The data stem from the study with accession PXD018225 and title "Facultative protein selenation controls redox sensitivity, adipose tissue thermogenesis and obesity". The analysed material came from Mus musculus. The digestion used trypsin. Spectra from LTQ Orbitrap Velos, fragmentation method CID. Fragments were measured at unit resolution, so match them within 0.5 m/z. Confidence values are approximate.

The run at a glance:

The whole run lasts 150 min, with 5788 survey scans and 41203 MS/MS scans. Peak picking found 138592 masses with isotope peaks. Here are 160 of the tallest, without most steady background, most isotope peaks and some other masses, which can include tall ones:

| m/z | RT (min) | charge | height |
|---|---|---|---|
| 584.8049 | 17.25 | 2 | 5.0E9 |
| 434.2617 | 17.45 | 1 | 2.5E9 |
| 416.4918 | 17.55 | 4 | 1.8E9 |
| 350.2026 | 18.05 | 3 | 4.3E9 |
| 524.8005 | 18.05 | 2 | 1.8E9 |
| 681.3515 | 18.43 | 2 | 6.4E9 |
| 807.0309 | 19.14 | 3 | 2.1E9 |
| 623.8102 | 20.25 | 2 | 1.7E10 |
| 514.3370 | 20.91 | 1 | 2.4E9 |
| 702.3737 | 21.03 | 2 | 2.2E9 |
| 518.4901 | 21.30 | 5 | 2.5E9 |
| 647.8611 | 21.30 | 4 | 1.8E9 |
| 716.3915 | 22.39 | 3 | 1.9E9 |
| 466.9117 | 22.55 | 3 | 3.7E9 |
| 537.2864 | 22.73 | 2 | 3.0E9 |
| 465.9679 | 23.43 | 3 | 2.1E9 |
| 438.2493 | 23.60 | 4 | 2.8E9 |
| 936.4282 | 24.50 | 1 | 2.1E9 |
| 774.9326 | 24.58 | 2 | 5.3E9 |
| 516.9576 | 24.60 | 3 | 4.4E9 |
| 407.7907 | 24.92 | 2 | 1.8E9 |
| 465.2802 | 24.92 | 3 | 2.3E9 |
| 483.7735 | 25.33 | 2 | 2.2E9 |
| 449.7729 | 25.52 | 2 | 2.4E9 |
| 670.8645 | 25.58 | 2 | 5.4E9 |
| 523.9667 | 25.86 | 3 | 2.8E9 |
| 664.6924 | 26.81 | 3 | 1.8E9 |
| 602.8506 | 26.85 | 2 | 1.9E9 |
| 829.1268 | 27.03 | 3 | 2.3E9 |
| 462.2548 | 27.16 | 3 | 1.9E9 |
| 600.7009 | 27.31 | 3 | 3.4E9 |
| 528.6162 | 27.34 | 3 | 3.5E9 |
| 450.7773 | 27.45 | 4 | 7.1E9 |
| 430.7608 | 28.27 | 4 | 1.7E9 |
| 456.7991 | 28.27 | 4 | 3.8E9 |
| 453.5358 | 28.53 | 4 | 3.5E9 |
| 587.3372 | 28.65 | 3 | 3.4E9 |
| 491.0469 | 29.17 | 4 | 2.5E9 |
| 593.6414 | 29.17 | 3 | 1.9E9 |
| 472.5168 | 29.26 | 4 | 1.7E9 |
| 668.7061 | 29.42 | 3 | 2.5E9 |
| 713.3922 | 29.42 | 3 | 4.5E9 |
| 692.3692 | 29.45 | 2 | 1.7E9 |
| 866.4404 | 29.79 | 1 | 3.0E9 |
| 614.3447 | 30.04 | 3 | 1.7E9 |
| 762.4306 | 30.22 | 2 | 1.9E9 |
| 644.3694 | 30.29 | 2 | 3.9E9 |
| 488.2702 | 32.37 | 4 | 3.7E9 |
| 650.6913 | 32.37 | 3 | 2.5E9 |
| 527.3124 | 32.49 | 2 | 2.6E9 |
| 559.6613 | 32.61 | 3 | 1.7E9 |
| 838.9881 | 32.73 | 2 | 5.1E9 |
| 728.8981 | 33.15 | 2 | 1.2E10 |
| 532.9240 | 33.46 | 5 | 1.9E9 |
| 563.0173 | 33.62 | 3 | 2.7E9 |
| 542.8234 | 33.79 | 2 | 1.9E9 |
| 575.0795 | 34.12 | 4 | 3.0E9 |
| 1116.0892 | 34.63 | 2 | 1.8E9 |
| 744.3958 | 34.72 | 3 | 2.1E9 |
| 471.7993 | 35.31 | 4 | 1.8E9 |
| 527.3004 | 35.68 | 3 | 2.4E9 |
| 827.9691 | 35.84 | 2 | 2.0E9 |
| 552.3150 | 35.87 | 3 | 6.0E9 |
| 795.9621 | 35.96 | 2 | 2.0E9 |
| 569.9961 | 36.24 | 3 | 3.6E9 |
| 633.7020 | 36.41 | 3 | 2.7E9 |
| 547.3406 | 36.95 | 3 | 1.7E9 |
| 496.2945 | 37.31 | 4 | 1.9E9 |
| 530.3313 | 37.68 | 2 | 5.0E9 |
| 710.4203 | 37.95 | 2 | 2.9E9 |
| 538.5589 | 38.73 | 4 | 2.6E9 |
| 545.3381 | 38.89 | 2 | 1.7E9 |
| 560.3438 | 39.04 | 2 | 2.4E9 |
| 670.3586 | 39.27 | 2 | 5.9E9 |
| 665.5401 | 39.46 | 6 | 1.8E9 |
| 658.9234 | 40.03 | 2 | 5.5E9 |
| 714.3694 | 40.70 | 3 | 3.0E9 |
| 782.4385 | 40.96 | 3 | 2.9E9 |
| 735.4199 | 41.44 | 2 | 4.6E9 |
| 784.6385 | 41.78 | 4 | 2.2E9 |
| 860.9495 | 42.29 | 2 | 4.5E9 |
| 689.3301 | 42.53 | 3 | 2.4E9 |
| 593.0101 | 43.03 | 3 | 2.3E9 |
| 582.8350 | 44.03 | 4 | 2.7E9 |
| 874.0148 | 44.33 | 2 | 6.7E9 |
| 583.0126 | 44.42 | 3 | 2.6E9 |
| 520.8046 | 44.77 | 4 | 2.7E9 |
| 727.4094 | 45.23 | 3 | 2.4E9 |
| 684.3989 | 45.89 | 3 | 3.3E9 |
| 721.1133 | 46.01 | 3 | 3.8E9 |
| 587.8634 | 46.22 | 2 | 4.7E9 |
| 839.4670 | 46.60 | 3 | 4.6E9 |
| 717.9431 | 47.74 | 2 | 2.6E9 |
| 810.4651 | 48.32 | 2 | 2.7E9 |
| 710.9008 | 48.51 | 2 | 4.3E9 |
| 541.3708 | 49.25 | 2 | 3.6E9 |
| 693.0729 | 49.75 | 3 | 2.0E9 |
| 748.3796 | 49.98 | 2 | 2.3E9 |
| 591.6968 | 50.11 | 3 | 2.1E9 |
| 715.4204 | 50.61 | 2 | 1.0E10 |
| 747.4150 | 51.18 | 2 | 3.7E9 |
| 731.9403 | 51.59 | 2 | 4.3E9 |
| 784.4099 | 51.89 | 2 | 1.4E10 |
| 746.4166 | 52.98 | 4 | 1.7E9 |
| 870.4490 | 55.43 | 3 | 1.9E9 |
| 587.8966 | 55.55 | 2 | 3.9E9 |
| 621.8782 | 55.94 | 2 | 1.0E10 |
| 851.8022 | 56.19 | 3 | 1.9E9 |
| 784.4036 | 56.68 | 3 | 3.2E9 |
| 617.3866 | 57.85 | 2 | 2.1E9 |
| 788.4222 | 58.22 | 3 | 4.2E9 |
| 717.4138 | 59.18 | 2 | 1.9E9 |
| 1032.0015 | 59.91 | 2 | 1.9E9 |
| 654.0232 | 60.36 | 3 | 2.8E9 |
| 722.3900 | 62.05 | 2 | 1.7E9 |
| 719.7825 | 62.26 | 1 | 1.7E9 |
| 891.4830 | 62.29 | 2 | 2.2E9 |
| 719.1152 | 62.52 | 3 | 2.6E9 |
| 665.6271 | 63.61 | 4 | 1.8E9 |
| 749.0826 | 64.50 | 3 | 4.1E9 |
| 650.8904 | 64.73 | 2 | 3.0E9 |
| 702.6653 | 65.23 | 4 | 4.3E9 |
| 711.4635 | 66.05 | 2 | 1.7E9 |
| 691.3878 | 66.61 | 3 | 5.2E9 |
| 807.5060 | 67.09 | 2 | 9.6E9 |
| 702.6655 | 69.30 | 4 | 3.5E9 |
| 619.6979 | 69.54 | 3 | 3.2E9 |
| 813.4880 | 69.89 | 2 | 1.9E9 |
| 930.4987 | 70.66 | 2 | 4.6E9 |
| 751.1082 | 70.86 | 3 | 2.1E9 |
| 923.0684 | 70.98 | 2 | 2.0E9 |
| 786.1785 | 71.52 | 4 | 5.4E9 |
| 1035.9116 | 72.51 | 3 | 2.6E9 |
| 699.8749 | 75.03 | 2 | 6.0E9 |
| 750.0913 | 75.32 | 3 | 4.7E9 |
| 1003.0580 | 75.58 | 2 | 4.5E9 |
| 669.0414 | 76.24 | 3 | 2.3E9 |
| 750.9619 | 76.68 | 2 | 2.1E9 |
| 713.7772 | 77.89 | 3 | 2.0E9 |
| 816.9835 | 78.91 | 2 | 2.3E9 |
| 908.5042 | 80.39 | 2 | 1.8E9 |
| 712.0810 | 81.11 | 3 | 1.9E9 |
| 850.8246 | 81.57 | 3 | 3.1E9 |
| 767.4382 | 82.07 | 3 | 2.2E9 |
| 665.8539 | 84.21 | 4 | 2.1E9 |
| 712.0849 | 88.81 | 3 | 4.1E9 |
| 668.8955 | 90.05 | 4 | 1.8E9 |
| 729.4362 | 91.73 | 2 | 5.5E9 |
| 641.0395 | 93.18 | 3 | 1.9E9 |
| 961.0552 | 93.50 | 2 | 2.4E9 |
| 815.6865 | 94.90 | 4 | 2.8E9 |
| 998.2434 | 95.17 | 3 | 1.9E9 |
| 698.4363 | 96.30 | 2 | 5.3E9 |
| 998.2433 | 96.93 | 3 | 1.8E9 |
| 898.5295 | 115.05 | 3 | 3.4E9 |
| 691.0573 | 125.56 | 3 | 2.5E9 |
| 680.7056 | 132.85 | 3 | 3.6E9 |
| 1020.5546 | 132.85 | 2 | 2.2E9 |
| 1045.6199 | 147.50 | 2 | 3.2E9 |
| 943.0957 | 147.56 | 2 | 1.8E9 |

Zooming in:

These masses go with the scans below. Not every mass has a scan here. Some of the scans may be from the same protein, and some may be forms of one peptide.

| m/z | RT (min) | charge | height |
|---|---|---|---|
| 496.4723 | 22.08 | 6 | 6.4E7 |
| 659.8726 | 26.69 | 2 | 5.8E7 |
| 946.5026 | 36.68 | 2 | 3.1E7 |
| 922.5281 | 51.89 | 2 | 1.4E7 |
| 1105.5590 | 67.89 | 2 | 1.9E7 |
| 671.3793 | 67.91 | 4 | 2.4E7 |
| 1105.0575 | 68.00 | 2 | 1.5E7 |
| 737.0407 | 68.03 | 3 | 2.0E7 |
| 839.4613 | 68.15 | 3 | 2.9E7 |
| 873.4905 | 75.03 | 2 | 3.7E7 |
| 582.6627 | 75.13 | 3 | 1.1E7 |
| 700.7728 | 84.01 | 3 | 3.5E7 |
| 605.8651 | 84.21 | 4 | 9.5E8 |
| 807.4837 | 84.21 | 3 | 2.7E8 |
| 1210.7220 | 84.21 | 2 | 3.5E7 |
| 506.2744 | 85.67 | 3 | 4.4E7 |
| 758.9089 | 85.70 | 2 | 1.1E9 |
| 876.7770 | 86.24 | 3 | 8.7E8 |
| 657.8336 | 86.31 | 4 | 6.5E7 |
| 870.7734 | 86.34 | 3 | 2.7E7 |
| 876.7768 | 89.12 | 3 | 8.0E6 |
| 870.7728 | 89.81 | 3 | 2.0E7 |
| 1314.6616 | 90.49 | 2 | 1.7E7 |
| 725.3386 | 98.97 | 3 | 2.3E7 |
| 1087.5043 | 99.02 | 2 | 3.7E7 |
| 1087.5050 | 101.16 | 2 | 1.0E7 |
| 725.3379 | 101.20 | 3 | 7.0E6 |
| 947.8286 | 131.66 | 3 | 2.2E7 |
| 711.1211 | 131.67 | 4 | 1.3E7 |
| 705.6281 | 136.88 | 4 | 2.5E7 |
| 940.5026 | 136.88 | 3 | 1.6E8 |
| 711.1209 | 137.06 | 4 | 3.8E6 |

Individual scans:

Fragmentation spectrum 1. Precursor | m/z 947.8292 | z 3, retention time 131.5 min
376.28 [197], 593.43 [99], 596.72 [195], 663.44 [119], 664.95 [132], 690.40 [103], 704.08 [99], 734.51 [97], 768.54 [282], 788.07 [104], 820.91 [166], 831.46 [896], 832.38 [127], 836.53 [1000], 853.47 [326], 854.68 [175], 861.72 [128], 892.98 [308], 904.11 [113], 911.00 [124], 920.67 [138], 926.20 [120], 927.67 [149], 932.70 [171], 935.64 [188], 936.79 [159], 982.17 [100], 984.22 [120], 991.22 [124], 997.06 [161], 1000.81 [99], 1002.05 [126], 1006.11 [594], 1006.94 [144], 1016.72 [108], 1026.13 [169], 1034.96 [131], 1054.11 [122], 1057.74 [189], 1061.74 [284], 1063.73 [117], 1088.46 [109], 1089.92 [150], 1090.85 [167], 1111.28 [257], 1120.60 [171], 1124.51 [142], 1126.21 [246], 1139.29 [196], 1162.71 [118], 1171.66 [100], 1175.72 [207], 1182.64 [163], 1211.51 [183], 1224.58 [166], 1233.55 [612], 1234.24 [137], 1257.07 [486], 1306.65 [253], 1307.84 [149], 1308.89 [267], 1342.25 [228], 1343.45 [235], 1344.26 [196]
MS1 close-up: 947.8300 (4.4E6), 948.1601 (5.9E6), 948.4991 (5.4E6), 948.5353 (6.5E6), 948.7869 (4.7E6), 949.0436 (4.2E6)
Suggested sequence: [+229.1629]-VYEGSILEADC[+125.0477]DILIPAASEK[+229.1629], carrying a sodium ion in place of a proton (+21.982 Da) at an undetermined site
Confidence in the match: 90%
Protein: Glutamate dehydrogenase 1, mitochondrial (Glud1, P26443)
Identified fragments:
- y1, 376.28
- a3, 593.43
- y4, 663.44
- y5, 734.51
- y11^2+, 768.54
- y6, 831.46
- y6 M+1, 832.38
- b12^2+, 836.53
- y13^2+, 861.72
- b13^2+, 892.98
- y14^2+, 926.20
- b15-H2O^2+, 997.06
- b15^2+, 1006.11
- y8, 1057.74
- y18^2+, 1111.28
- b8, 1120.60
- y19^2+, 1175.72
- b20-H2O^2+, 1224.58
- b20^2+, 1233.55
- y20^2+, 1257.07
- b10, 1306.65
- b10 M+1, 1307.84

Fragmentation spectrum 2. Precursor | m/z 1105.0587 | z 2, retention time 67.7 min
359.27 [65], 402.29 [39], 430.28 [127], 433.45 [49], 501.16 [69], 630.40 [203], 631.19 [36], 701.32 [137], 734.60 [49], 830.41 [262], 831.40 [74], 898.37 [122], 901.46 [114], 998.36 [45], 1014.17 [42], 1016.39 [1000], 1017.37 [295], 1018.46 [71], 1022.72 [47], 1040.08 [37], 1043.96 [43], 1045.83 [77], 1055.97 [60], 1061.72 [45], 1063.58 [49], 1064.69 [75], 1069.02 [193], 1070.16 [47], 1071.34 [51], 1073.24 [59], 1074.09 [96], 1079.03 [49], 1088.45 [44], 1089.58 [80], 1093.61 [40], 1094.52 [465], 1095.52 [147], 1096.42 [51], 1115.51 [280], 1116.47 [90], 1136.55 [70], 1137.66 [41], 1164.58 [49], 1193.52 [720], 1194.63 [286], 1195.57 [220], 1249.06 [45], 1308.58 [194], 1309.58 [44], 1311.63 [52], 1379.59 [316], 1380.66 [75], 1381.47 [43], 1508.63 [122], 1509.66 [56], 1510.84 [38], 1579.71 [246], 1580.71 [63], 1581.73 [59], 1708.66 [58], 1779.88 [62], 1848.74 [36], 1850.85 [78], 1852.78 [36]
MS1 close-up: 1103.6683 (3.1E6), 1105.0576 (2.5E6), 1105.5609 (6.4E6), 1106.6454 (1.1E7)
Suggested sequence: [+229.1629]-EAAEAEADVPVFQYVGER
Confidence in the match: 99%
Protein: RCC1-like G exchanging factor-like protein (Rcc1l, Q9CYF5)
Identified fragments:
- b1, 359.27
- a2, 402.29
- b2, 430.28
- b3, 501.16
- b4, 630.40
- b5, 701.32
- b6, 830.41
- b6 M+1, 831.40
- y7, 898.37
- b7, 901.46
- b8-H2O, 998.36
- b8, 1016.39
- b8 M+1, 1017.37
- y9, 1094.52
- y9 M+1, 1095.52
- b9, 1115.51
- b9 M+1, 1116.47
- y10, 1193.52
- y10 M+1, 1194.63
- y11, 1308.58
- y11 M+1, 1309.58
- b11, 1311.63
- y12, 1379.59
- y12 M+1, 1380.66
- y13, 1508.63
- y13 M+1, 1509.66
- y14, 1579.71
- y14 M+1, 1580.71
- y15, 1708.66
- y16, 1779.88
- b15, 1848.74
- y17, 1850.85

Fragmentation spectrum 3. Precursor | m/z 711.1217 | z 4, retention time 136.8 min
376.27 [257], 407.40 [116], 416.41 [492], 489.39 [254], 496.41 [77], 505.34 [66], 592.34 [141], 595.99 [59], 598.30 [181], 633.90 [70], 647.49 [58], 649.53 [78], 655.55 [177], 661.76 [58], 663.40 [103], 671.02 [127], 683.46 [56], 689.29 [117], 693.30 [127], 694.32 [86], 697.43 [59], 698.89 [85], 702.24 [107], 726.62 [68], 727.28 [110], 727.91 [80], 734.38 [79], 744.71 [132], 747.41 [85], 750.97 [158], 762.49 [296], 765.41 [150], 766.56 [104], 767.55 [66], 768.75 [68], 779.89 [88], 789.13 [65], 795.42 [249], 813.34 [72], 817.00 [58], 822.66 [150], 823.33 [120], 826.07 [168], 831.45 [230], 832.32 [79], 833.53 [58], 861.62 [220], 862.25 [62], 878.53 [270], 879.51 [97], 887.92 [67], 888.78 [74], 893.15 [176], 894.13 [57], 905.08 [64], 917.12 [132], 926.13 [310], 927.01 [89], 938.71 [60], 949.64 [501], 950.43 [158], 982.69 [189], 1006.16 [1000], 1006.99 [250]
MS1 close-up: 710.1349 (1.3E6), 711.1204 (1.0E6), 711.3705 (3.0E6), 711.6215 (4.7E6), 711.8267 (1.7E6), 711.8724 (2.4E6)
The same neutral mass as scan 1, in a different charge state, but 5 min later. Shared peaks include scan 1's b13^2+, b15^2+, y1, y4, y5, y6, y13^2+ and y14^2+.
Suggested sequence: [+229.1629]-VYEGSILEADC[+125.0477]DILIPAASEK[+229.1629] with a sodium ion in place of a proton (+21.982 Da) (unlocalised)
Confidence in the match: 90%
Protein: Glutamate dehydrogenase 1, mitochondrial (Glud1, P26443)
Identified fragments:
- y1, 376.27
- y6^2+, 416.41
- y2, 505.34
- y3, 592.34
- y4, 663.40
- y5, 734.38
- b5-H2O, 747.41
- b5, 765.41
- y12^2+, 826.07
- y6, 831.45
- y6 M+1, 832.32
- y13^2+, 861.62
- b6, 878.53
- b6 M+1, 879.51
- b13^2+, 893.15
- y14^2+, 926.13
- b14^2+, 949.64
- y15^2+, 982.69
- b15^2+, 1006.16

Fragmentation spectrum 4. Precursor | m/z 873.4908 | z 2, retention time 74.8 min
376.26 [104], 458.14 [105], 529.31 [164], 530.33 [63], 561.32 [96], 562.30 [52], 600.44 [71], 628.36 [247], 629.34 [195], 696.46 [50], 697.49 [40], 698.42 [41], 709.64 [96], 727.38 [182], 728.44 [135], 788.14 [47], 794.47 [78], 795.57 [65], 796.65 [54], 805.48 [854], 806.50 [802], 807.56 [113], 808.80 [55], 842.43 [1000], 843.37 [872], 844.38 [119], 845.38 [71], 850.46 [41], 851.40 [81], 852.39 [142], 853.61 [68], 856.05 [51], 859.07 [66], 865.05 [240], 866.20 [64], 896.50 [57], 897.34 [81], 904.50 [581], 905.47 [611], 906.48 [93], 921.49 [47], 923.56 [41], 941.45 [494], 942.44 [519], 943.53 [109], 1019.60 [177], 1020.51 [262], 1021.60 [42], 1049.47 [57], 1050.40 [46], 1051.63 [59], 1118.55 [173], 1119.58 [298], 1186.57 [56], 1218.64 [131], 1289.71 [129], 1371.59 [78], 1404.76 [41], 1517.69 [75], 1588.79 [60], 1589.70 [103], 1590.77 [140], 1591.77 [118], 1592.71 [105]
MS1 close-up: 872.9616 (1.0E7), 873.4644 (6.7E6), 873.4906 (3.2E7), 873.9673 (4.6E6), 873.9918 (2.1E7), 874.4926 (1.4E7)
Suggested sequence: [+229.1629]-C[+125.0477]AVVDVPFGGAK[+229.1629]
Confidence in the match: 99%
Protein: Glutamate dehydrogenase 1, mitochondrial (Glud1, P26443)
Identified fragments:
- y1, 376.26
- b1, 458.14
- b2, 529.31
- b2 M+1, 530.33
- y4, 561.32
- b3, 628.36
- b4, 727.38
- y6, 805.48
- b5, 842.43
- y7, 904.50
- b6-H2O, 923.56
- b6, 941.45
- y8, 1019.60
- b7-H2O, 1020.51
- b7-H2O M+1, 1021.60
- y9, 1118.55

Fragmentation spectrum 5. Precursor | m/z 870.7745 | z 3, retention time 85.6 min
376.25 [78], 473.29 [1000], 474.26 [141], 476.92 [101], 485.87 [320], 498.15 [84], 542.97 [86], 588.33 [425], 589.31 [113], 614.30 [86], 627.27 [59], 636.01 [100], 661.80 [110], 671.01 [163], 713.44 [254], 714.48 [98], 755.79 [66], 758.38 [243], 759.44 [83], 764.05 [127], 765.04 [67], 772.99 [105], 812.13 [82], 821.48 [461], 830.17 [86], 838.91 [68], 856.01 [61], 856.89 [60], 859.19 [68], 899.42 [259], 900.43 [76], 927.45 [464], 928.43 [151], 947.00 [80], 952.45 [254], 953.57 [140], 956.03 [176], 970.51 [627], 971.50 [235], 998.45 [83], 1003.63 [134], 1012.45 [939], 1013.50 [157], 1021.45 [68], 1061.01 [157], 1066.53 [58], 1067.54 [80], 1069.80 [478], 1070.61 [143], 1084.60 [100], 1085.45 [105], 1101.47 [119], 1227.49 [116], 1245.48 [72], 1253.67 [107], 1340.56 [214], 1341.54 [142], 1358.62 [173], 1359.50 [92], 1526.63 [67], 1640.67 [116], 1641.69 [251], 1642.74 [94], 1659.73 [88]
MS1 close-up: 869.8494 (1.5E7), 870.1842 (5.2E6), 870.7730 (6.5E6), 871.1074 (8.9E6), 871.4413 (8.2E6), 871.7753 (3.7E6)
Suggested sequence: not identified

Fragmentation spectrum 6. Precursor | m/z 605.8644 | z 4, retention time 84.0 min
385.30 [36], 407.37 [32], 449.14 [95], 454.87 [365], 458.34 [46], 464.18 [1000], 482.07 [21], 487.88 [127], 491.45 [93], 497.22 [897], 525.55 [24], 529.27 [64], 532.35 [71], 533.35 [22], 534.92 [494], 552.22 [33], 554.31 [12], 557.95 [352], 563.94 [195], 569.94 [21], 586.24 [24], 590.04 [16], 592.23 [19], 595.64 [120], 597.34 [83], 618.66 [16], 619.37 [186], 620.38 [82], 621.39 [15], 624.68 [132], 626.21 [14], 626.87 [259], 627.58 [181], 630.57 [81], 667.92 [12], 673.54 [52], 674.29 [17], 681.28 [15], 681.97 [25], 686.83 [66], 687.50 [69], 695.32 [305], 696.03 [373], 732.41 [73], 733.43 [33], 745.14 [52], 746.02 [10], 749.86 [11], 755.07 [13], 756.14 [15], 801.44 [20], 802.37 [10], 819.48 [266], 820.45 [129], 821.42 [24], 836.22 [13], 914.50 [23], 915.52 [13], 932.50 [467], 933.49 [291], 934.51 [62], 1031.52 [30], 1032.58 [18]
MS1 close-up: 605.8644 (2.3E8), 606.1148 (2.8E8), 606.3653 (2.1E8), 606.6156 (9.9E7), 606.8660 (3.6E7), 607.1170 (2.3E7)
Suggested sequence: [+229.1629]-IIK[+229.1629]PC[+125.0477]NHVLSLSFPIR
Confidence in the match: 99%
Protein: Glutamate dehydrogenase 1, mitochondrial (Glud1, P26443)
Identified fragments:
- y3, 385.30
- b3^2+, 407.37
- b8^3+, 497.22
- y4, 532.35
- y4 M+1, 533.35
- b9^3+, 534.92
- b10^3+, 563.94
- b5^2+, 569.94
- y5, 619.37
- y5 M+1, 620.38
- b6^2+, 626.87
- b12^3+, 630.57
- b7^2+, 695.32
- y6, 732.41
- y6 M+1, 733.43
- b8^2+, 745.14
- y7, 819.48
- y7 M+1, 820.45
- y8, 932.50
- y8 M+1, 933.49

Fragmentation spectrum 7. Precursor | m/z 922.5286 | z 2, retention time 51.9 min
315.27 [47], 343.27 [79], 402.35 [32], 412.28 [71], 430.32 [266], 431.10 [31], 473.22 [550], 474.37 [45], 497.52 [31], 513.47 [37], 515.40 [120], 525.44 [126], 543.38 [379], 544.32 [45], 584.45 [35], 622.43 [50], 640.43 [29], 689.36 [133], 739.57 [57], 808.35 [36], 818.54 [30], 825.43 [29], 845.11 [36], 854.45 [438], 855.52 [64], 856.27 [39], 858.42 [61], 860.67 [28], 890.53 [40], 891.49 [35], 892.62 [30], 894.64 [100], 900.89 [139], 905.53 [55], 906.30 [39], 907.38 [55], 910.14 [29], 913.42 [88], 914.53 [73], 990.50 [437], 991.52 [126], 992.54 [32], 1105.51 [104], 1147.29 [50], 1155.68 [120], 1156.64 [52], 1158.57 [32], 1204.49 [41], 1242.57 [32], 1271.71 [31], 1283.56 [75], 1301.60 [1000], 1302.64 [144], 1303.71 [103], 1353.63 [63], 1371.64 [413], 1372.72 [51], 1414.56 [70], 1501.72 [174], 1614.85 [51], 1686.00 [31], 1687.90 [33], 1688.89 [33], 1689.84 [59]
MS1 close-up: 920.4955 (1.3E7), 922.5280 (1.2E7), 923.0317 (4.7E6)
Suggested sequence: [+229.1629]-ISIPVDATESEPK[+229.1629]
Confidence in the match: 99%
Protein: Cotranscriptional regulator ARB2A (Arb2a, Q3TNH5)
Identified fragments:
- a1, 315.27
- b1, 343.27
- a2, 402.35
- b2-H2O, 412.28
- b2, 430.32
- y2, 473.22
- y2 M+1, 474.37
- a3, 515.40
- b3-H2O, 525.44
- b3, 543.38
- b3 M+1, 544.32
- b4-H2O, 622.43
- b4, 640.43
- y4, 689.36
- b5, 739.57
- y5, 818.54
- b6, 854.45
- b6 M+1, 855.52
- precursor-H2O^2+, 913.42
- y7, 990.50
- y7 M+1, 991.52
- y8, 1105.51
- b9, 1155.68
- b9 M+1, 1156.64
- y9, 1204.49
- b10, 1242.57
- y10-H2O, 1283.56
- y10, 1301.60
- y10 M+1, 1302.64
- b11-H2O, 1353.63
- b11, 1371.64
- b11 M+1, 1372.72
- y12, 1501.72

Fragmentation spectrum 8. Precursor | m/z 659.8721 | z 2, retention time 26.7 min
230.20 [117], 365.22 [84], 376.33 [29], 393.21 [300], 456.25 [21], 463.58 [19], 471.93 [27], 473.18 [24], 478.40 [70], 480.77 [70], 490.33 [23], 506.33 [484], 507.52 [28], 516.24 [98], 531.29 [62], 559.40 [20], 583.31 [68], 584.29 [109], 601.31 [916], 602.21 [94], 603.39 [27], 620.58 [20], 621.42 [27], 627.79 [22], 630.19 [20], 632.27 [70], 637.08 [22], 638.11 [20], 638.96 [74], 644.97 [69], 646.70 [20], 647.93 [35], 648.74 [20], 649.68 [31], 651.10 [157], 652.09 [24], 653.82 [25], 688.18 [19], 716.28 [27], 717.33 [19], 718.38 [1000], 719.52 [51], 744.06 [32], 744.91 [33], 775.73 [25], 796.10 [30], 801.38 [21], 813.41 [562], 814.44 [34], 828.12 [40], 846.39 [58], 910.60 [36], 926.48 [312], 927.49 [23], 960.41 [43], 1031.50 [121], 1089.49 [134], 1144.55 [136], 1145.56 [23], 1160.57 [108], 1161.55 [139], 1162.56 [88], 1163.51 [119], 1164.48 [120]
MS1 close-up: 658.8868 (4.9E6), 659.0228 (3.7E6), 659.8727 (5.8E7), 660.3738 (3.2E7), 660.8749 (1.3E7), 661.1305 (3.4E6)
Suggested sequence: [+229.1629]-YLPDQNALR
Confidence in the match: 99%
Protein: Protein diaphanous homolog 2 (Diaph2, O70566)
Identified fragments:
- a1, 365.22
- b1, 393.21
- y4-NH3, 456.25
- y4, 473.18
- a2, 478.40
- b2, 506.33
- b2 M+1, 507.52
- y5-H2O, 583.31
- y5-NH3, 584.29
- y5, 601.31
- y5 M+1, 602.21
- b3, 603.39
- precursor-H2O^2+, 651.10
- y6, 716.28
- b4, 718.38
- b4 M+1, 719.52
- y7, 813.41
- y7 M+1, 814.44
- b5, 846.39
- y8, 926.48
- y8 M+1, 927.49
- b6, 960.41
- b7, 1031.50
- b8, 1144.55
- b8 M+1, 1145.56

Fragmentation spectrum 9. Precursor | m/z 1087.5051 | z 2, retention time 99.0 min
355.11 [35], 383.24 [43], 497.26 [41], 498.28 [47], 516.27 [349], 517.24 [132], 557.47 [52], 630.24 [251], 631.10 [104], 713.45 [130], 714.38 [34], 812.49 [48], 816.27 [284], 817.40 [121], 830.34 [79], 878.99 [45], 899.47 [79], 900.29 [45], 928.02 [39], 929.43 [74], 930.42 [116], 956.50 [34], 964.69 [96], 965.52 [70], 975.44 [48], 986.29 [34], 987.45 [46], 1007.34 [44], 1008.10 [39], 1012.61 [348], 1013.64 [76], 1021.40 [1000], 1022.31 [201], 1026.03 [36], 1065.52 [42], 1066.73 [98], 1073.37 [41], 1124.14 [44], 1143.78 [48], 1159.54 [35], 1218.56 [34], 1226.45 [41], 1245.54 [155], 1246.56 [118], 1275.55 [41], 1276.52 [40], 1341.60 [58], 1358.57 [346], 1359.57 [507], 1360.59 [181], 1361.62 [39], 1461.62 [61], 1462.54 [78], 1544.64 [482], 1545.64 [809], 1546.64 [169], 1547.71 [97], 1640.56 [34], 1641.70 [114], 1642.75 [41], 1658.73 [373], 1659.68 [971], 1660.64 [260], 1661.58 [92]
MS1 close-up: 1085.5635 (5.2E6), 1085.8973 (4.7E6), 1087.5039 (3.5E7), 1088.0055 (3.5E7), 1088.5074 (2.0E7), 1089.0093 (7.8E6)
Suggested sequence: [+229.1629]-C[+125.0477]VGVGESDGSIWNPDGID
Confidence in the match: 99%
Protein: Glutamate dehydrogenase 1, mitochondrial (Glud1, P26443)
Identified fragments:
- y5-H2O, 498.28
- y5, 516.27
- y5 M+1, 517.24
- y6, 630.24
- y6 M+1, 631.10
- b4, 713.45
- b4 M+1, 714.38
- y7, 816.27
- y7 M+1, 817.40
- b6, 899.47
- b6 M+1, 900.29
- y8, 929.43
- b10, 1245.54
- b10 M+1, 1246.56
- y12, 1275.55
- y12 M+1, 1276.52
- b11-NH3, 1341.60
- b11, 1358.57
- y14, 1461.62
- b12, 1544.64
- b13-NH3, 1641.70
- b13-NH3 M+1, 1642.75
- b13, 1658.73

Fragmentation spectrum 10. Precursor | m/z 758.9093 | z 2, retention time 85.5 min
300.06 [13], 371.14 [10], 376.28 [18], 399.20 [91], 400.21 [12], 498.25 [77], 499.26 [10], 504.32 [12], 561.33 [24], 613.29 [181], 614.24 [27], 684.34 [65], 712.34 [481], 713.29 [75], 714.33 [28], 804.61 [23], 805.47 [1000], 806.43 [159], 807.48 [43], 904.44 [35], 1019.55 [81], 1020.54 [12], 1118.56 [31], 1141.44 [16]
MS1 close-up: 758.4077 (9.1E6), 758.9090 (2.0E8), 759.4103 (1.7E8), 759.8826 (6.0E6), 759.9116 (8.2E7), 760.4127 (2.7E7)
Relative to scan 4, the neutral mass is about 229.16 Da lighter. Shared peaks include scan 4's y1, y4, y6, y7, y8 and y9. Moved by the same mass: scan 4's b2 to 300.06, b3 to 399.20, b4 to 498.25, b5 to 613.29, b6 to 712.34.
Suggested sequence: C[+125.0477]AVVDVPFGGAK[+229.1629]
Confidence in the match: 99%
Protein: Glutamate dehydrogenase 1, mitochondrial (Glud1, P26443)
Identified fragments:
- b2, 300.06
- a3, 371.14
- y1, 376.28
- b3, 399.20
- b3 M+1, 400.21
- b4, 498.25
- b4 M+1, 499.26
- y3, 504.32
- y4, 561.33
- b5, 613.29
- b5 M+1, 614.24
- a6, 684.34
- b6, 712.34
- b6 M+1, 713.29
- y6, 805.47
- y6 M+1, 806.43
- y7, 904.44
- y8, 1019.55
- y8 M+1, 1020.54
- y9, 1118.56
- b11, 1141.44

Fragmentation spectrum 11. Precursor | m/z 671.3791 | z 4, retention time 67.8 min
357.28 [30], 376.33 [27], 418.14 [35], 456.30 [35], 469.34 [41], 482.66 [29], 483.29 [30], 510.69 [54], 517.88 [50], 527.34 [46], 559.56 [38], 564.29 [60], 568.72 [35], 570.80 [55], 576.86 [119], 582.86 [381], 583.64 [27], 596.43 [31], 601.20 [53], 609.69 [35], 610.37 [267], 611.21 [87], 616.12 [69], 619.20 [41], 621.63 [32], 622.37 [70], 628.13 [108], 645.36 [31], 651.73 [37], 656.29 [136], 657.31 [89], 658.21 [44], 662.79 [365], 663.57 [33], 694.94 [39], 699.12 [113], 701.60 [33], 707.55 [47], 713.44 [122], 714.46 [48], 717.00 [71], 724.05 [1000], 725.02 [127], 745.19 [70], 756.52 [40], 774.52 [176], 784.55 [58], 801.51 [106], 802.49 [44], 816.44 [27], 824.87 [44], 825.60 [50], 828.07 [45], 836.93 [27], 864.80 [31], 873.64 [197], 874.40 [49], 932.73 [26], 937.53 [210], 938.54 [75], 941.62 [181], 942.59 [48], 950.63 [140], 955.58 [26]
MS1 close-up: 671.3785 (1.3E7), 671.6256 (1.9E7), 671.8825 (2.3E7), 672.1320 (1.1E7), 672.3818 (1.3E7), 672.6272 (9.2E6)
Suggested sequence: unassigned

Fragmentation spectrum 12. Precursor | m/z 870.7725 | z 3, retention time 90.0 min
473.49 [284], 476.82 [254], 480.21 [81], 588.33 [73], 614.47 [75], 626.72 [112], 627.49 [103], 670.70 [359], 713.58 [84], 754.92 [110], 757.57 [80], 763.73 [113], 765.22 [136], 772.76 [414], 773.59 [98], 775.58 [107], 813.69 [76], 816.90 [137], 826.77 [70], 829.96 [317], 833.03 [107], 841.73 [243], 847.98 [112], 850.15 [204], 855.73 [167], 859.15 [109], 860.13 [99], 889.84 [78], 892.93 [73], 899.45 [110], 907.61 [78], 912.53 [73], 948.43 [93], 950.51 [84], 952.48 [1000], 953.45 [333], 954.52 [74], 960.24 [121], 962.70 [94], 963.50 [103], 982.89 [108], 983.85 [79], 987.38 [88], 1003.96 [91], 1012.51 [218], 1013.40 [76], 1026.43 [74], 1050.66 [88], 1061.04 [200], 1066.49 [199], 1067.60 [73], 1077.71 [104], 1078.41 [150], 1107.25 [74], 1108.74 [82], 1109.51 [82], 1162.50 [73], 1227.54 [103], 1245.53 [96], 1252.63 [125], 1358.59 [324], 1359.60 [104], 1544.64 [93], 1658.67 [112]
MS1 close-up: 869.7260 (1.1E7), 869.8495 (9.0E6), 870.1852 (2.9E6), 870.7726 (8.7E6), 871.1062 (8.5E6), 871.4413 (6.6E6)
Relative to scan 9, the neutral mass is about 436.30 Da heavier. Shared peaks include scan 9's b6, b10, b11, b12 and b13. Shifted by that mass: scan 9's y5 to 952.48 (y7 here), y6 to 1066.49 (y8 here), y7 to 1252.63 (y9 here).
Suggested sequence: [+229.1629]-C[+125.0477]VGVGESDGSIWNPD[-18.0106]GIDPK[+229.1629]
Confidence in the match: 75%
Not ruled out: [+229.1629]-C[+125.0477]VGVGESDGSIWNPDGID[-18.0106]PK[+229.1629] (10%)
The doubt is over which residue is modified.
Protein: Glutamate dehydrogenase 1, mitochondrial (Glud1, P26443)
Identified fragments (first sequence):
- y7^2+, 476.82
- y3, 588.33
- y9^2+, 626.72
- b11-H2O^2+, 670.70
- b12^2+, 772.76
- b13^2+, 829.96
- b6, 899.45
- y7, 952.48
- y7 M+1, 953.45
- y8, 1066.49
- y8 M+1, 1067.60
- b10-H2O, 1227.54
- b10, 1245.53
- y9, 1252.63
- b11, 1358.59
- b11 M+1, 1359.60
- b12, 1544.64
- b13, 1658.67

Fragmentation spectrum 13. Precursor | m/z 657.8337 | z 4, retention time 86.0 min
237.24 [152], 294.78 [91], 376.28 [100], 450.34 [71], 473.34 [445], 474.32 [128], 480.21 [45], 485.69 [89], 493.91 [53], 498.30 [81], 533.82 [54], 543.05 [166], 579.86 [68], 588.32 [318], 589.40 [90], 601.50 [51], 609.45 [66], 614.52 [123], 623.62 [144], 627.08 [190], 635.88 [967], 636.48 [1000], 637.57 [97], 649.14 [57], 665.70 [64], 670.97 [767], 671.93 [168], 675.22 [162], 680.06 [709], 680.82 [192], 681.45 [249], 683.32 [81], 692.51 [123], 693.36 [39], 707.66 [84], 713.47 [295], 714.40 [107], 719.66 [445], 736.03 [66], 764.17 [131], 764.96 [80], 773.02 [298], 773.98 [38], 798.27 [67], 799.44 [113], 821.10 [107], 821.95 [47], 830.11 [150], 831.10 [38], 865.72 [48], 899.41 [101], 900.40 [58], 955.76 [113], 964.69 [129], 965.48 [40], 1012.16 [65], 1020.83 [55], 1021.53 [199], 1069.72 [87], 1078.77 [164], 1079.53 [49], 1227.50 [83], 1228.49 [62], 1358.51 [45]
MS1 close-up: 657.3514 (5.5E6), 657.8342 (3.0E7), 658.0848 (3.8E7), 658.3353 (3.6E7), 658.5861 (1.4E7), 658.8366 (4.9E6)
Against scan 9, the neutral mass is about 454.31 Da heavier. Recurring here: scan 9's b4, b6 and b11.
Suggested sequence: [+229.1629]-C[+125.0477]VGVGESDGSIWNPDGIDPK[+229.1629]
Confidence in the match: 99%
Protein: Glutamate dehydrogenase 1, mitochondrial (Glud1, P26443)
Identified fragments:
- y2^2+, 237.24
- y3^2+, 294.78
- y1, 376.28
- y2, 473.34
- y2 M+1, 474.32
- y8^2+, 543.05
- y3, 588.32
- y3 M+1, 589.40
- b3 or b10-H2O^2+, 614.52
- b10^2+, 623.62
- y9^2+, 635.88
- b11-H2O^2+, 670.97
- b11^2+, 680.06
- y4-H2O or y10-H2O^2+, 683.32
- y10^2+, 692.51
- b4, 713.47
- b4 M+1, 714.40
- y11^2+, 736.03
- b12-H2O^2+ or y12^2+, 764.17
- b12^2+, 773.02
- b13-H2O^2+, 821.10
- b13^2+, 830.11
- y14^2+, 865.72
- b6, 899.41
- b6 M+1, 900.40
- b16-H2O^2+, 955.76
- b16^2+, 964.69
- b17-H2O^2+, 1012.16
- b18-H2O^2+, 1069.72
- b18^2+, 1078.77
- b10-H2O, 1227.50
- b10-H2O M+1, 1228.49
- b11, 1358.51

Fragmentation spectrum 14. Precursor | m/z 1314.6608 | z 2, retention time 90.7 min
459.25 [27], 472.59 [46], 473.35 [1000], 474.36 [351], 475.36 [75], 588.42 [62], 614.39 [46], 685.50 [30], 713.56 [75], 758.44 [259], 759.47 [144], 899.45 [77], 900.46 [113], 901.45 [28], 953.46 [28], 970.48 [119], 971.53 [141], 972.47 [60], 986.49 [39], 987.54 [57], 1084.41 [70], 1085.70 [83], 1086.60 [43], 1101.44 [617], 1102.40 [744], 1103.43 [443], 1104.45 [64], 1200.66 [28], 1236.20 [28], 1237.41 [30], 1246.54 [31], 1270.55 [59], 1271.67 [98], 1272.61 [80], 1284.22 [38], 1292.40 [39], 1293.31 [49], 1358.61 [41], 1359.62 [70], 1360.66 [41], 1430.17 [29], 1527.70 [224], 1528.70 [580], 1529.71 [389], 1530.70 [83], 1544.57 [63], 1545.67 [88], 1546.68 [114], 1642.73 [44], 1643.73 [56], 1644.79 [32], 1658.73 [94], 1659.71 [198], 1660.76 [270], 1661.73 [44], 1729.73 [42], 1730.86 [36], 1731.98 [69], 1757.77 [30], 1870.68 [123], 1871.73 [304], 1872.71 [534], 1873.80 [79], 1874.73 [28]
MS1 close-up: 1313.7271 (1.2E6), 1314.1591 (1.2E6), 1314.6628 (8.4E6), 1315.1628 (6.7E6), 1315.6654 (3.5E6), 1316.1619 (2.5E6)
Same neutral mass as scan 13, in a different charge state, but 5 min later. The peaks in common include that scan's b6, b11, y2 and y3.
Suggested sequence: [+229.1629]-C[+125.0477]VGVGESDGSIWNPDGIDPK[+229.1629]
Confidence in the match: 99%
Protein: Glutamate dehydrogenase 1, mitochondrial (Glud1, P26443)
Identified fragments:
- y2, 473.35
- y2 M+1, 474.36
- y3, 588.42
- b3, 614.39
- y5, 758.44
- y5 M+1, 759.47
- b6, 899.45
- y7-NH3, 953.46
- y7, 970.48
- b7, 986.49
- b8, 1101.44
- y9, 1270.55
- b11, 1358.61
- y12, 1527.70
- b12, 1544.57
- y13, 1642.73
- y13 M+1, 1643.73
- b13, 1658.73
- y14, 1729.73
- y14 M+1, 1730.86
- b15, 1870.68

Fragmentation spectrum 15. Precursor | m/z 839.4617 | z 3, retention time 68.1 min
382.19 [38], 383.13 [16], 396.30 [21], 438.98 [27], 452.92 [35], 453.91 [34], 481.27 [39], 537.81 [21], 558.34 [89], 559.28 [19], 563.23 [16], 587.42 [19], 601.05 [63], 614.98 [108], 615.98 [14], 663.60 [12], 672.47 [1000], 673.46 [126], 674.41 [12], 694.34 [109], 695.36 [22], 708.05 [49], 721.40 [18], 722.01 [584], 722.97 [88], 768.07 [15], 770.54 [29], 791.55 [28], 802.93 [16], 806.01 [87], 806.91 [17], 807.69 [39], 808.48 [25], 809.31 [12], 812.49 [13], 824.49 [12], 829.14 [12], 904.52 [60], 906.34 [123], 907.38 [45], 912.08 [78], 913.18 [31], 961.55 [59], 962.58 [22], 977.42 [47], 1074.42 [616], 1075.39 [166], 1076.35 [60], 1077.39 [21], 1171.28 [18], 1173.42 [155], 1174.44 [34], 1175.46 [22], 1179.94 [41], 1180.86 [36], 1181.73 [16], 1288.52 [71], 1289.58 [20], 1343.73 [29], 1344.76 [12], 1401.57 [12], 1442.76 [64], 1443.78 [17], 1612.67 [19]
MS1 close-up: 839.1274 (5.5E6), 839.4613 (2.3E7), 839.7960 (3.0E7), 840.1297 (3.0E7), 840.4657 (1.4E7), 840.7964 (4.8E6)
Suggested sequence: [+229.1629]-K[+229.1629]GFIGPGIDVPAPDMSTGE[+14.0157]R
Confidence in the match: 80%
Protein: Glutamate dehydrogenase 1, mitochondrial (Glud1, P26443), if the peptide is right
Identified fragments:
- b4^2+, 452.92
- b5^2+, 481.27
- y10^2+, 537.81
- b7^2+, 558.34
- y5, 563.23
- b1, 587.42
- b8^2+, 614.98
- b9^2+, 672.47
- y6, 694.34
- y6 M+1, 695.36
- b10^2+, 722.01
- b11^2+, 770.54
- b3, 791.55
- b12^2+, 806.01
- b4, 904.52
- y8, 906.34
- y8 M+1, 907.38
- b14^2+, 912.08
- b5, 961.55
- b5 M+1, 962.58
- y9, 977.42
- y10, 1074.42
- y10 M+1, 1075.39
- y11, 1173.42
- y11 M+1, 1174.44
- y12, 1288.52
- y12 M+1, 1289.58
- b9, 1343.73
- b9 M+1, 1344.76
- y13, 1401.57
- b10, 1442.76
- b10 M+1, 1443.78
- y16, 1612.67

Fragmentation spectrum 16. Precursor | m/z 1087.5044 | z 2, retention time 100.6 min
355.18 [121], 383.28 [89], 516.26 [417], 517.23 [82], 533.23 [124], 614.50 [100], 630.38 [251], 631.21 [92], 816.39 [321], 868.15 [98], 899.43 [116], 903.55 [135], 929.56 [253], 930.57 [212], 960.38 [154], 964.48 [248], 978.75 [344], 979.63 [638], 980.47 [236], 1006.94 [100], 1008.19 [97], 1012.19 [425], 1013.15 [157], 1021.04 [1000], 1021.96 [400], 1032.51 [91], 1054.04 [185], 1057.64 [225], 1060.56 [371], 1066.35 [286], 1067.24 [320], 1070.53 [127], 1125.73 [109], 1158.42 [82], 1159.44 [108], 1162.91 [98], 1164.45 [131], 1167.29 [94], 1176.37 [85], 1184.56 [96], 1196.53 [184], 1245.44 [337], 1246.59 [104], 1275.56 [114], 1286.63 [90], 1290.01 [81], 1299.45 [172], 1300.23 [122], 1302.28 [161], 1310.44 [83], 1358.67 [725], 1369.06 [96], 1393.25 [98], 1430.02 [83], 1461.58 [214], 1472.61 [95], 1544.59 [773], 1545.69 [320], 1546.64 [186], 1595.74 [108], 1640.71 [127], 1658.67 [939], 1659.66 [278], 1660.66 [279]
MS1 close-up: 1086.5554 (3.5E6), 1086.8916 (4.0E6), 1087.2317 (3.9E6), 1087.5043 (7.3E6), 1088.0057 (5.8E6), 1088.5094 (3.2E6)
The same precursor as scan 9, but 2 min later. Recurring here: that scan's b12, b13, y5, y6, y7, y8, y12 and y14.
Suggested sequence: [+229.1629]-C[+125.0477]VGVGESDGSIWNPDGID
Confidence in the match: 90%
Protein: Glutamate dehydrogenase 1, mitochondrial (Glud1, P26443)
Identified fragments:
- y5, 516.26
- y5 M+1, 517.23
- b3, 614.50
- y6, 630.38
- y6 M+1, 631.21
- y7, 816.39
- b6, 899.43
- y8, 929.56
- b9, 1158.42
- b10, 1245.44
- b10 M+1, 1246.59
- y12, 1275.56
- b11, 1358.67
- y14, 1461.58
- b12, 1544.59
- b12 M+1, 1545.69
- b13-H2O, 1640.71
- b13, 1658.67
- b13 M+1, 1659.66

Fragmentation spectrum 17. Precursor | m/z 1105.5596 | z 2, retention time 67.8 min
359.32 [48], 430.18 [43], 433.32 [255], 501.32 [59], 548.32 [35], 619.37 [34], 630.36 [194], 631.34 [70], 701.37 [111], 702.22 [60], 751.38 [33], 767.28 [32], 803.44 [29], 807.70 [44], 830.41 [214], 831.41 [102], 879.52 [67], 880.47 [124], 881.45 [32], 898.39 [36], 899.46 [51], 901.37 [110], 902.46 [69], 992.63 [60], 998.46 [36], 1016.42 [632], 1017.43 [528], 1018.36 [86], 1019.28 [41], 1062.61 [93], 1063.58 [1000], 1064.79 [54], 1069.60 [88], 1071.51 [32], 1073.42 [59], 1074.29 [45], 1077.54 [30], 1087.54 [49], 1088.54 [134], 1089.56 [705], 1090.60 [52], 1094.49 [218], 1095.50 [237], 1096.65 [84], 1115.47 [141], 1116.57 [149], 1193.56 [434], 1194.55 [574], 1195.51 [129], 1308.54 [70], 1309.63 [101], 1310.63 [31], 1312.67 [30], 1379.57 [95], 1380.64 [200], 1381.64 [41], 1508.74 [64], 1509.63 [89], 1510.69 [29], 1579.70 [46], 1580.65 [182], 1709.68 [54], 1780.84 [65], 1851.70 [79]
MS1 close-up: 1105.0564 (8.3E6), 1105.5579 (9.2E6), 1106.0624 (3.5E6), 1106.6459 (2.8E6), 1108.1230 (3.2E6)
Suggested sequence: [+229.1629]-EAAEAEADVPVFQYVGER selected as M+1
Confidence in the match: 98%
Protein: RCC1-like G exchanging factor-like protein (Rcc1l, Q9CYF5)
Identified fragments:
- b1, 359.32
- b2, 430.18
- b3, 501.32
- b4, 630.36
- b4 M+1, 631.34
- b5, 701.37
- b5 M+1, 702.22
- y6, 751.38
- b6, 830.41
- b6 M+1, 831.41
- y7-H2O, 880.47
- y7, 898.39
- b7, 901.37
- b7 M+1, 902.46
- b8-H2O, 998.46
- b8, 1016.42
- y9-NH3, 1077.54
- a9, 1087.54
- y9, 1094.49
- b9, 1115.47
- y10, 1193.56
- b10-H2O, 1194.55
- b10-H2O M+1, 1195.51
- y11, 1308.54
- y12, 1379.57
- y13, 1508.74
- y14, 1579.70

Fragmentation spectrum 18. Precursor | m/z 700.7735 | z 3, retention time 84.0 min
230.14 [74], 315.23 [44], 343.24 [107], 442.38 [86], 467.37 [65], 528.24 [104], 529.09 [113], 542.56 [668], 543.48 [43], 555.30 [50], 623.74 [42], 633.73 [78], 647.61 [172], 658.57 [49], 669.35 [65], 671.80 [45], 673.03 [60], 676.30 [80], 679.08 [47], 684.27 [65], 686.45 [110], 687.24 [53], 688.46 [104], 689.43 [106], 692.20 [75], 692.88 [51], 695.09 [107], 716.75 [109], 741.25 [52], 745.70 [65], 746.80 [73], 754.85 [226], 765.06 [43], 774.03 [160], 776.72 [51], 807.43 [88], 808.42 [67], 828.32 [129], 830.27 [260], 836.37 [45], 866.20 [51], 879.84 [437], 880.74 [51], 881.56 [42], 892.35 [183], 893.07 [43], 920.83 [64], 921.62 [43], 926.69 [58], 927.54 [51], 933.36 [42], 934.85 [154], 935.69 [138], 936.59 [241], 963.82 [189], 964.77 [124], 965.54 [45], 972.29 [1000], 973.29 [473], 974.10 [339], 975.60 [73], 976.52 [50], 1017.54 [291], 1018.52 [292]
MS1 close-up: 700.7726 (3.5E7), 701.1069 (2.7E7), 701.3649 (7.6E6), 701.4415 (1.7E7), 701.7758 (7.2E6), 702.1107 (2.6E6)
Suggested sequence: [+229.1629]-LVINGK[+229.1629]PITIFQE[+14.0157]R
Confidence in the match: 90%
Protein: Glyceraldehyde-3-phosphate dehydrogenase (Gapdh, P16858)
Identified fragments:
- a1, 315.23
- b1, 343.24
- b2, 442.38
- b6^2+, 542.56
- b3, 555.30
- b8^2+, 647.61
- b4, 669.35
- precursor-H2O^3+, 695.09
- y10^2+, 716.75
- b10^2+, 754.85
- y6, 807.43
- b11^2+, 828.32
- y12^2+, 830.27
- y13^2+, 879.84
- b12^2+, 892.35
- b13^2+, 963.82
- y8, 1017.54

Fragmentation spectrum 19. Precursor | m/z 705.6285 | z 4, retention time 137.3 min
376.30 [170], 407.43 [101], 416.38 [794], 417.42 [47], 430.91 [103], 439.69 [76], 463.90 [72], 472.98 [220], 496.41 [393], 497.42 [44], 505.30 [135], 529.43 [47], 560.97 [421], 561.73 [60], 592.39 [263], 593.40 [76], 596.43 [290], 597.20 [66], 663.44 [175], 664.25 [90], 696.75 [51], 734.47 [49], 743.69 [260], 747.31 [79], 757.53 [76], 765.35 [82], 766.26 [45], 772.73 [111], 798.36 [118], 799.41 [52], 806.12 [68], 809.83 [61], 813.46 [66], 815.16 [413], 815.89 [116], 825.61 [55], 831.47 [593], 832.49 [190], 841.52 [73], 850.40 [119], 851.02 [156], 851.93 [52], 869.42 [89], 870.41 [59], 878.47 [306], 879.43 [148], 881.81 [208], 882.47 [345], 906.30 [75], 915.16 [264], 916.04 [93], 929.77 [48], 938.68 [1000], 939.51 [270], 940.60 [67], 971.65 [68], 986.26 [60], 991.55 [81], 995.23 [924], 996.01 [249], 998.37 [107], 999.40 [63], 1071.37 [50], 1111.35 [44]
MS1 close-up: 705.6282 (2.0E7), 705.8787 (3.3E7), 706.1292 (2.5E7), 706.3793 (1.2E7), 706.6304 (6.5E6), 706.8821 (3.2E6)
Against scan 3, the neutral mass is about 21.97 Da lighter. Shared peaks include scan 3's b6, y1, y2, y3, y4, y5, y6 and y6^2+. Moved by the same mass, divided by the ion's charge: scan 3's b13^2+ to 881.81, b14^2+ to 938.68, b15^2+ to 995.23, y12^2+ to 815.16, y13^2+ to 850.40.
Suggested sequence: [+229.1629]-VYEGSILEADC[+125.0477]DILIPAASEK[+229.1629]
Confidence in the match: 99%
Protein: Glutamate dehydrogenase 1, mitochondrial (Glud1, P26443)
Identified fragments:
- y1, 376.30
- y6^2+, 416.38
- y7^2+, 472.98
- b7^2+, 496.41
- y2, 505.30
- y8^2+, 529.43
- b8^2+, 560.97
- y3, 592.39
- y4, 663.44
- y4 M+1, 664.25
- y5, 734.47
- b5-H2O, 747.31
- y11^2+, 757.53
- b5, 765.35
- b5 M+1, 766.26
- y6-H2O, 813.46
- y12^2+, 815.16
- y6, 831.47
- y6 M+1, 832.49
- y13^2+, 850.40
- b6, 878.47
- b6 M+1, 879.43
- b13^2+, 881.81
- y14^2+, 915.16
- b14^2+, 938.68
- y15^2+, 971.65
- b7, 991.55
- b15^2+, 995.23

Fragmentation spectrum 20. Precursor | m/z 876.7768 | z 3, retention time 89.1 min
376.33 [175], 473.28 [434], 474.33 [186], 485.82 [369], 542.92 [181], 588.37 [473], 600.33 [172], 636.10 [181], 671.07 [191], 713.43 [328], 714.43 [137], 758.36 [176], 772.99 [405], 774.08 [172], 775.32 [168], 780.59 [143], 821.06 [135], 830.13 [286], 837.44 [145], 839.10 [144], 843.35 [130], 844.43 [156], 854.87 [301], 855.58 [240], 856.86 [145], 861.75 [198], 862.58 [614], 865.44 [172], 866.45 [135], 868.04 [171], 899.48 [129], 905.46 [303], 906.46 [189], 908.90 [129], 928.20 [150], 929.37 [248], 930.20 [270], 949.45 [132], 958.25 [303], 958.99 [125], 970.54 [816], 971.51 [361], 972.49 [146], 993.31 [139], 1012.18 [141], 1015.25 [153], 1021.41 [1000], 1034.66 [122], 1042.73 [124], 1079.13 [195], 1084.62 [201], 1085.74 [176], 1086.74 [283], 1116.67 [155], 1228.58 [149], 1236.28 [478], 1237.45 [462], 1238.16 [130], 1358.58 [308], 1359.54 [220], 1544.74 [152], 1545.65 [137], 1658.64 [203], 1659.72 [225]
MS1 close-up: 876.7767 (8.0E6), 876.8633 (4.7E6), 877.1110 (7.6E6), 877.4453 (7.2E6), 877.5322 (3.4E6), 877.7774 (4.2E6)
The same neutral mass as scan 14, at another charge, but 2 min earlier. The peaks in common include that scan's b6, b11, b12, b13, y2, y3, y5 and y7.
Suggested sequence: [+229.1629]-C[+125.0477]VGVGESDGSIWNPDGIDPK[+229.1629]
Confidence in the match: 99%
Protein: Glutamate dehydrogenase 1, mitochondrial (Glud1, P26443)
Identified fragments:
- y1, 376.33
- y2, 473.28
- y2 M+1, 474.33
- y7^2+, 485.82
- y8^2+, 542.92
- y3, 588.37
- y9^2+, 636.10
- b4, 713.43
- b4 M+1, 714.43
- y5, 758.36
- b12^2+, 772.99
- b13-H2O^2+, 821.06
- b13^2+, 830.13
- y14^2+, 865.44
- b6, 899.48
- y15^2+, 930.20
- y16-H2O^2+, 949.45
- y16^2+, 958.25
- y7, 970.54
- y7 M+1, 971.51
- b17-H2O^2+, 1012.18
- b17^2+, 1021.41
- y8, 1084.62
- y8 M+1, 1085.74
- b11, 1358.58
- b11 M+1, 1359.54
- b12, 1544.74
- b12 M+1, 1545.65
- b13, 1658.64
- b13 M+1, 1659.72

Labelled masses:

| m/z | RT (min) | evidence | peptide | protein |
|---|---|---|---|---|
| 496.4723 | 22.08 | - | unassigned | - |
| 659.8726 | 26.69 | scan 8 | [+229.1629]-YLPDQNALR | Diaph2 |
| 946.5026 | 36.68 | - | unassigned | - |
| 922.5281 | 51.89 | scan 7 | [+229.1629]-ISIPVDATESEPK[+229.1629] | Arb2a |
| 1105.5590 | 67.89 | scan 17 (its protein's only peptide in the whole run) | [+229.1629]-EAAEAEADVPVFQYVGER selected as M+1 | Rcc1l (rests on one peptide) |
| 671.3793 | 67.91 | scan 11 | unassigned | - |
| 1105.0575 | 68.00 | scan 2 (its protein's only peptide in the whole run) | [+229.1629]-EAAEAEADVPVFQYVGER | Rcc1l (rests on one peptide) |
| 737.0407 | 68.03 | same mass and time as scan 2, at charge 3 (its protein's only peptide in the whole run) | [+229.1629]-EAAEAEADVPVFQYVGER | Rcc1l (rests on one peptide) |
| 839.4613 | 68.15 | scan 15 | [+229.1629]-K[+229.1629]GFIGPGIDVPAPDMSTGE[+14.0157]R (uncertain) | Glud1, if the peptide is right |
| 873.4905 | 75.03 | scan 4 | [+229.1629]-C[+125.0477]AVVDVPFGGAK[+229.1629] | Glud1 |
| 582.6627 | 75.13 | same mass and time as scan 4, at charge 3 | [+229.1629]-C[+125.0477]AVVDVPFGGAK[+229.1629] | Glud1 |
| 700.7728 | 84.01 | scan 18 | [+229.1629]-LVINGK[+229.1629]PITIFQE[+14.0157]R | Gapdh |
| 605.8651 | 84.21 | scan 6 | [+229.1629]-IIK[+229.1629]PC[+125.0477]NHVLSLSFPIR | Glud1 |
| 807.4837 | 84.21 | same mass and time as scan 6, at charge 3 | [+229.1629]-IIK[+229.1629]PC[+125.0477]NHVLSLSFPIR | Glud1 |
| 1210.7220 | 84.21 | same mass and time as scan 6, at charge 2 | [+229.1629]-IIK[+229.1629]PC[+125.0477]NHVLSLSFPIR | Glud1 |
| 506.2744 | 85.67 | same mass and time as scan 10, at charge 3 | C[+125.0477]AVVDVPFGGAK[+229.1629] | Glud1 |
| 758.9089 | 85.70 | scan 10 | C[+125.0477]AVVDVPFGGAK[+229.1629] | Glud1 |
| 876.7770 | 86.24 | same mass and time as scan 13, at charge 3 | [+229.1629]-C[+125.0477]VGVGESDGSIWNPDGIDPK[+229.1629] | Glud1 |
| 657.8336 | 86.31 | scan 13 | [+229.1629]-C[+125.0477]VGVGESDGSIWNPDGIDPK[+229.1629] | Glud1 |
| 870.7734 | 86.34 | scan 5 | unassigned | - |
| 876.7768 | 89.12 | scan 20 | [+229.1629]-C[+125.0477]VGVGESDGSIWNPDGIDPK[+229.1629] | Glud1 |
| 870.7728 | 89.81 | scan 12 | [+229.1629]-C[+125.0477]VGVGESDGSIWNPD[-18.0106]GIDPK[+229.1629] (site uncertain) | Glud1 |
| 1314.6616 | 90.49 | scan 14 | [+229.1629]-C[+125.0477]VGVGESDGSIWNPDGIDPK[+229.1629] | Glud1 |
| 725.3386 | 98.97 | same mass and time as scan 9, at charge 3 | [+229.1629]-C[+125.0477]VGVGESDGSIWNPDGID | Glud1 |
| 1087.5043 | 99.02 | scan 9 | [+229.1629]-C[+125.0477]VGVGESDGSIWNPDGID | Glud1 |
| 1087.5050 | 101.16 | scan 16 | [+229.1629]-C[+125.0477]VGVGESDGSIWNPDGID | Glud1 |
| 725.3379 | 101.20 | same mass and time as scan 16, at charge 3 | [+229.1629]-C[+125.0477]VGVGESDGSIWNPDGID | Glud1 |
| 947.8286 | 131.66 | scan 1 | [+229.1629]-VYEGSILEADC[+125.0477]DILIPAASEK[+229.1629] + a sodium ion in place of a proton (+21.982 Da) (site open) | Glud1 |
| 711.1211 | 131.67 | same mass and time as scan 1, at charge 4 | [+229.1629]-VYEGSILEADC[+125.0477]DILIPAASEK[+229.1629], carrying a sodium ion in place of a proton (+21.982 Da) at an undetermined site | Glud1 |
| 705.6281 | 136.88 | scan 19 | [+229.1629]-VYEGSILEADC[+125.0477]DILIPAASEK[+229.1629] | Glud1 |
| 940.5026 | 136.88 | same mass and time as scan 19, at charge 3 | [+229.1629]-VYEGSILEADC[+125.0477]DILIPAASEK[+229.1629] | Glud1 |
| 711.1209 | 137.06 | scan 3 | [+229.1629]-VYEGSILEADC[+125.0477]DILIPAASEK[+229.1629], carrying a sodium ion in place of a proton (+21.982 Da) at an undetermined site | Glud1 |

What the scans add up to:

- Scans 1, 3, 4, 6, 9, 10, 12, 13, 14, 16, 19 and 20: 5 peptides of Glutamate dehydrogenase 1, mitochondrial (Glud1, P26443). These scans cover residues 108-123, 172-183, 327-346 and 366-386 of its 558 residues. Scan 15 may belong here too.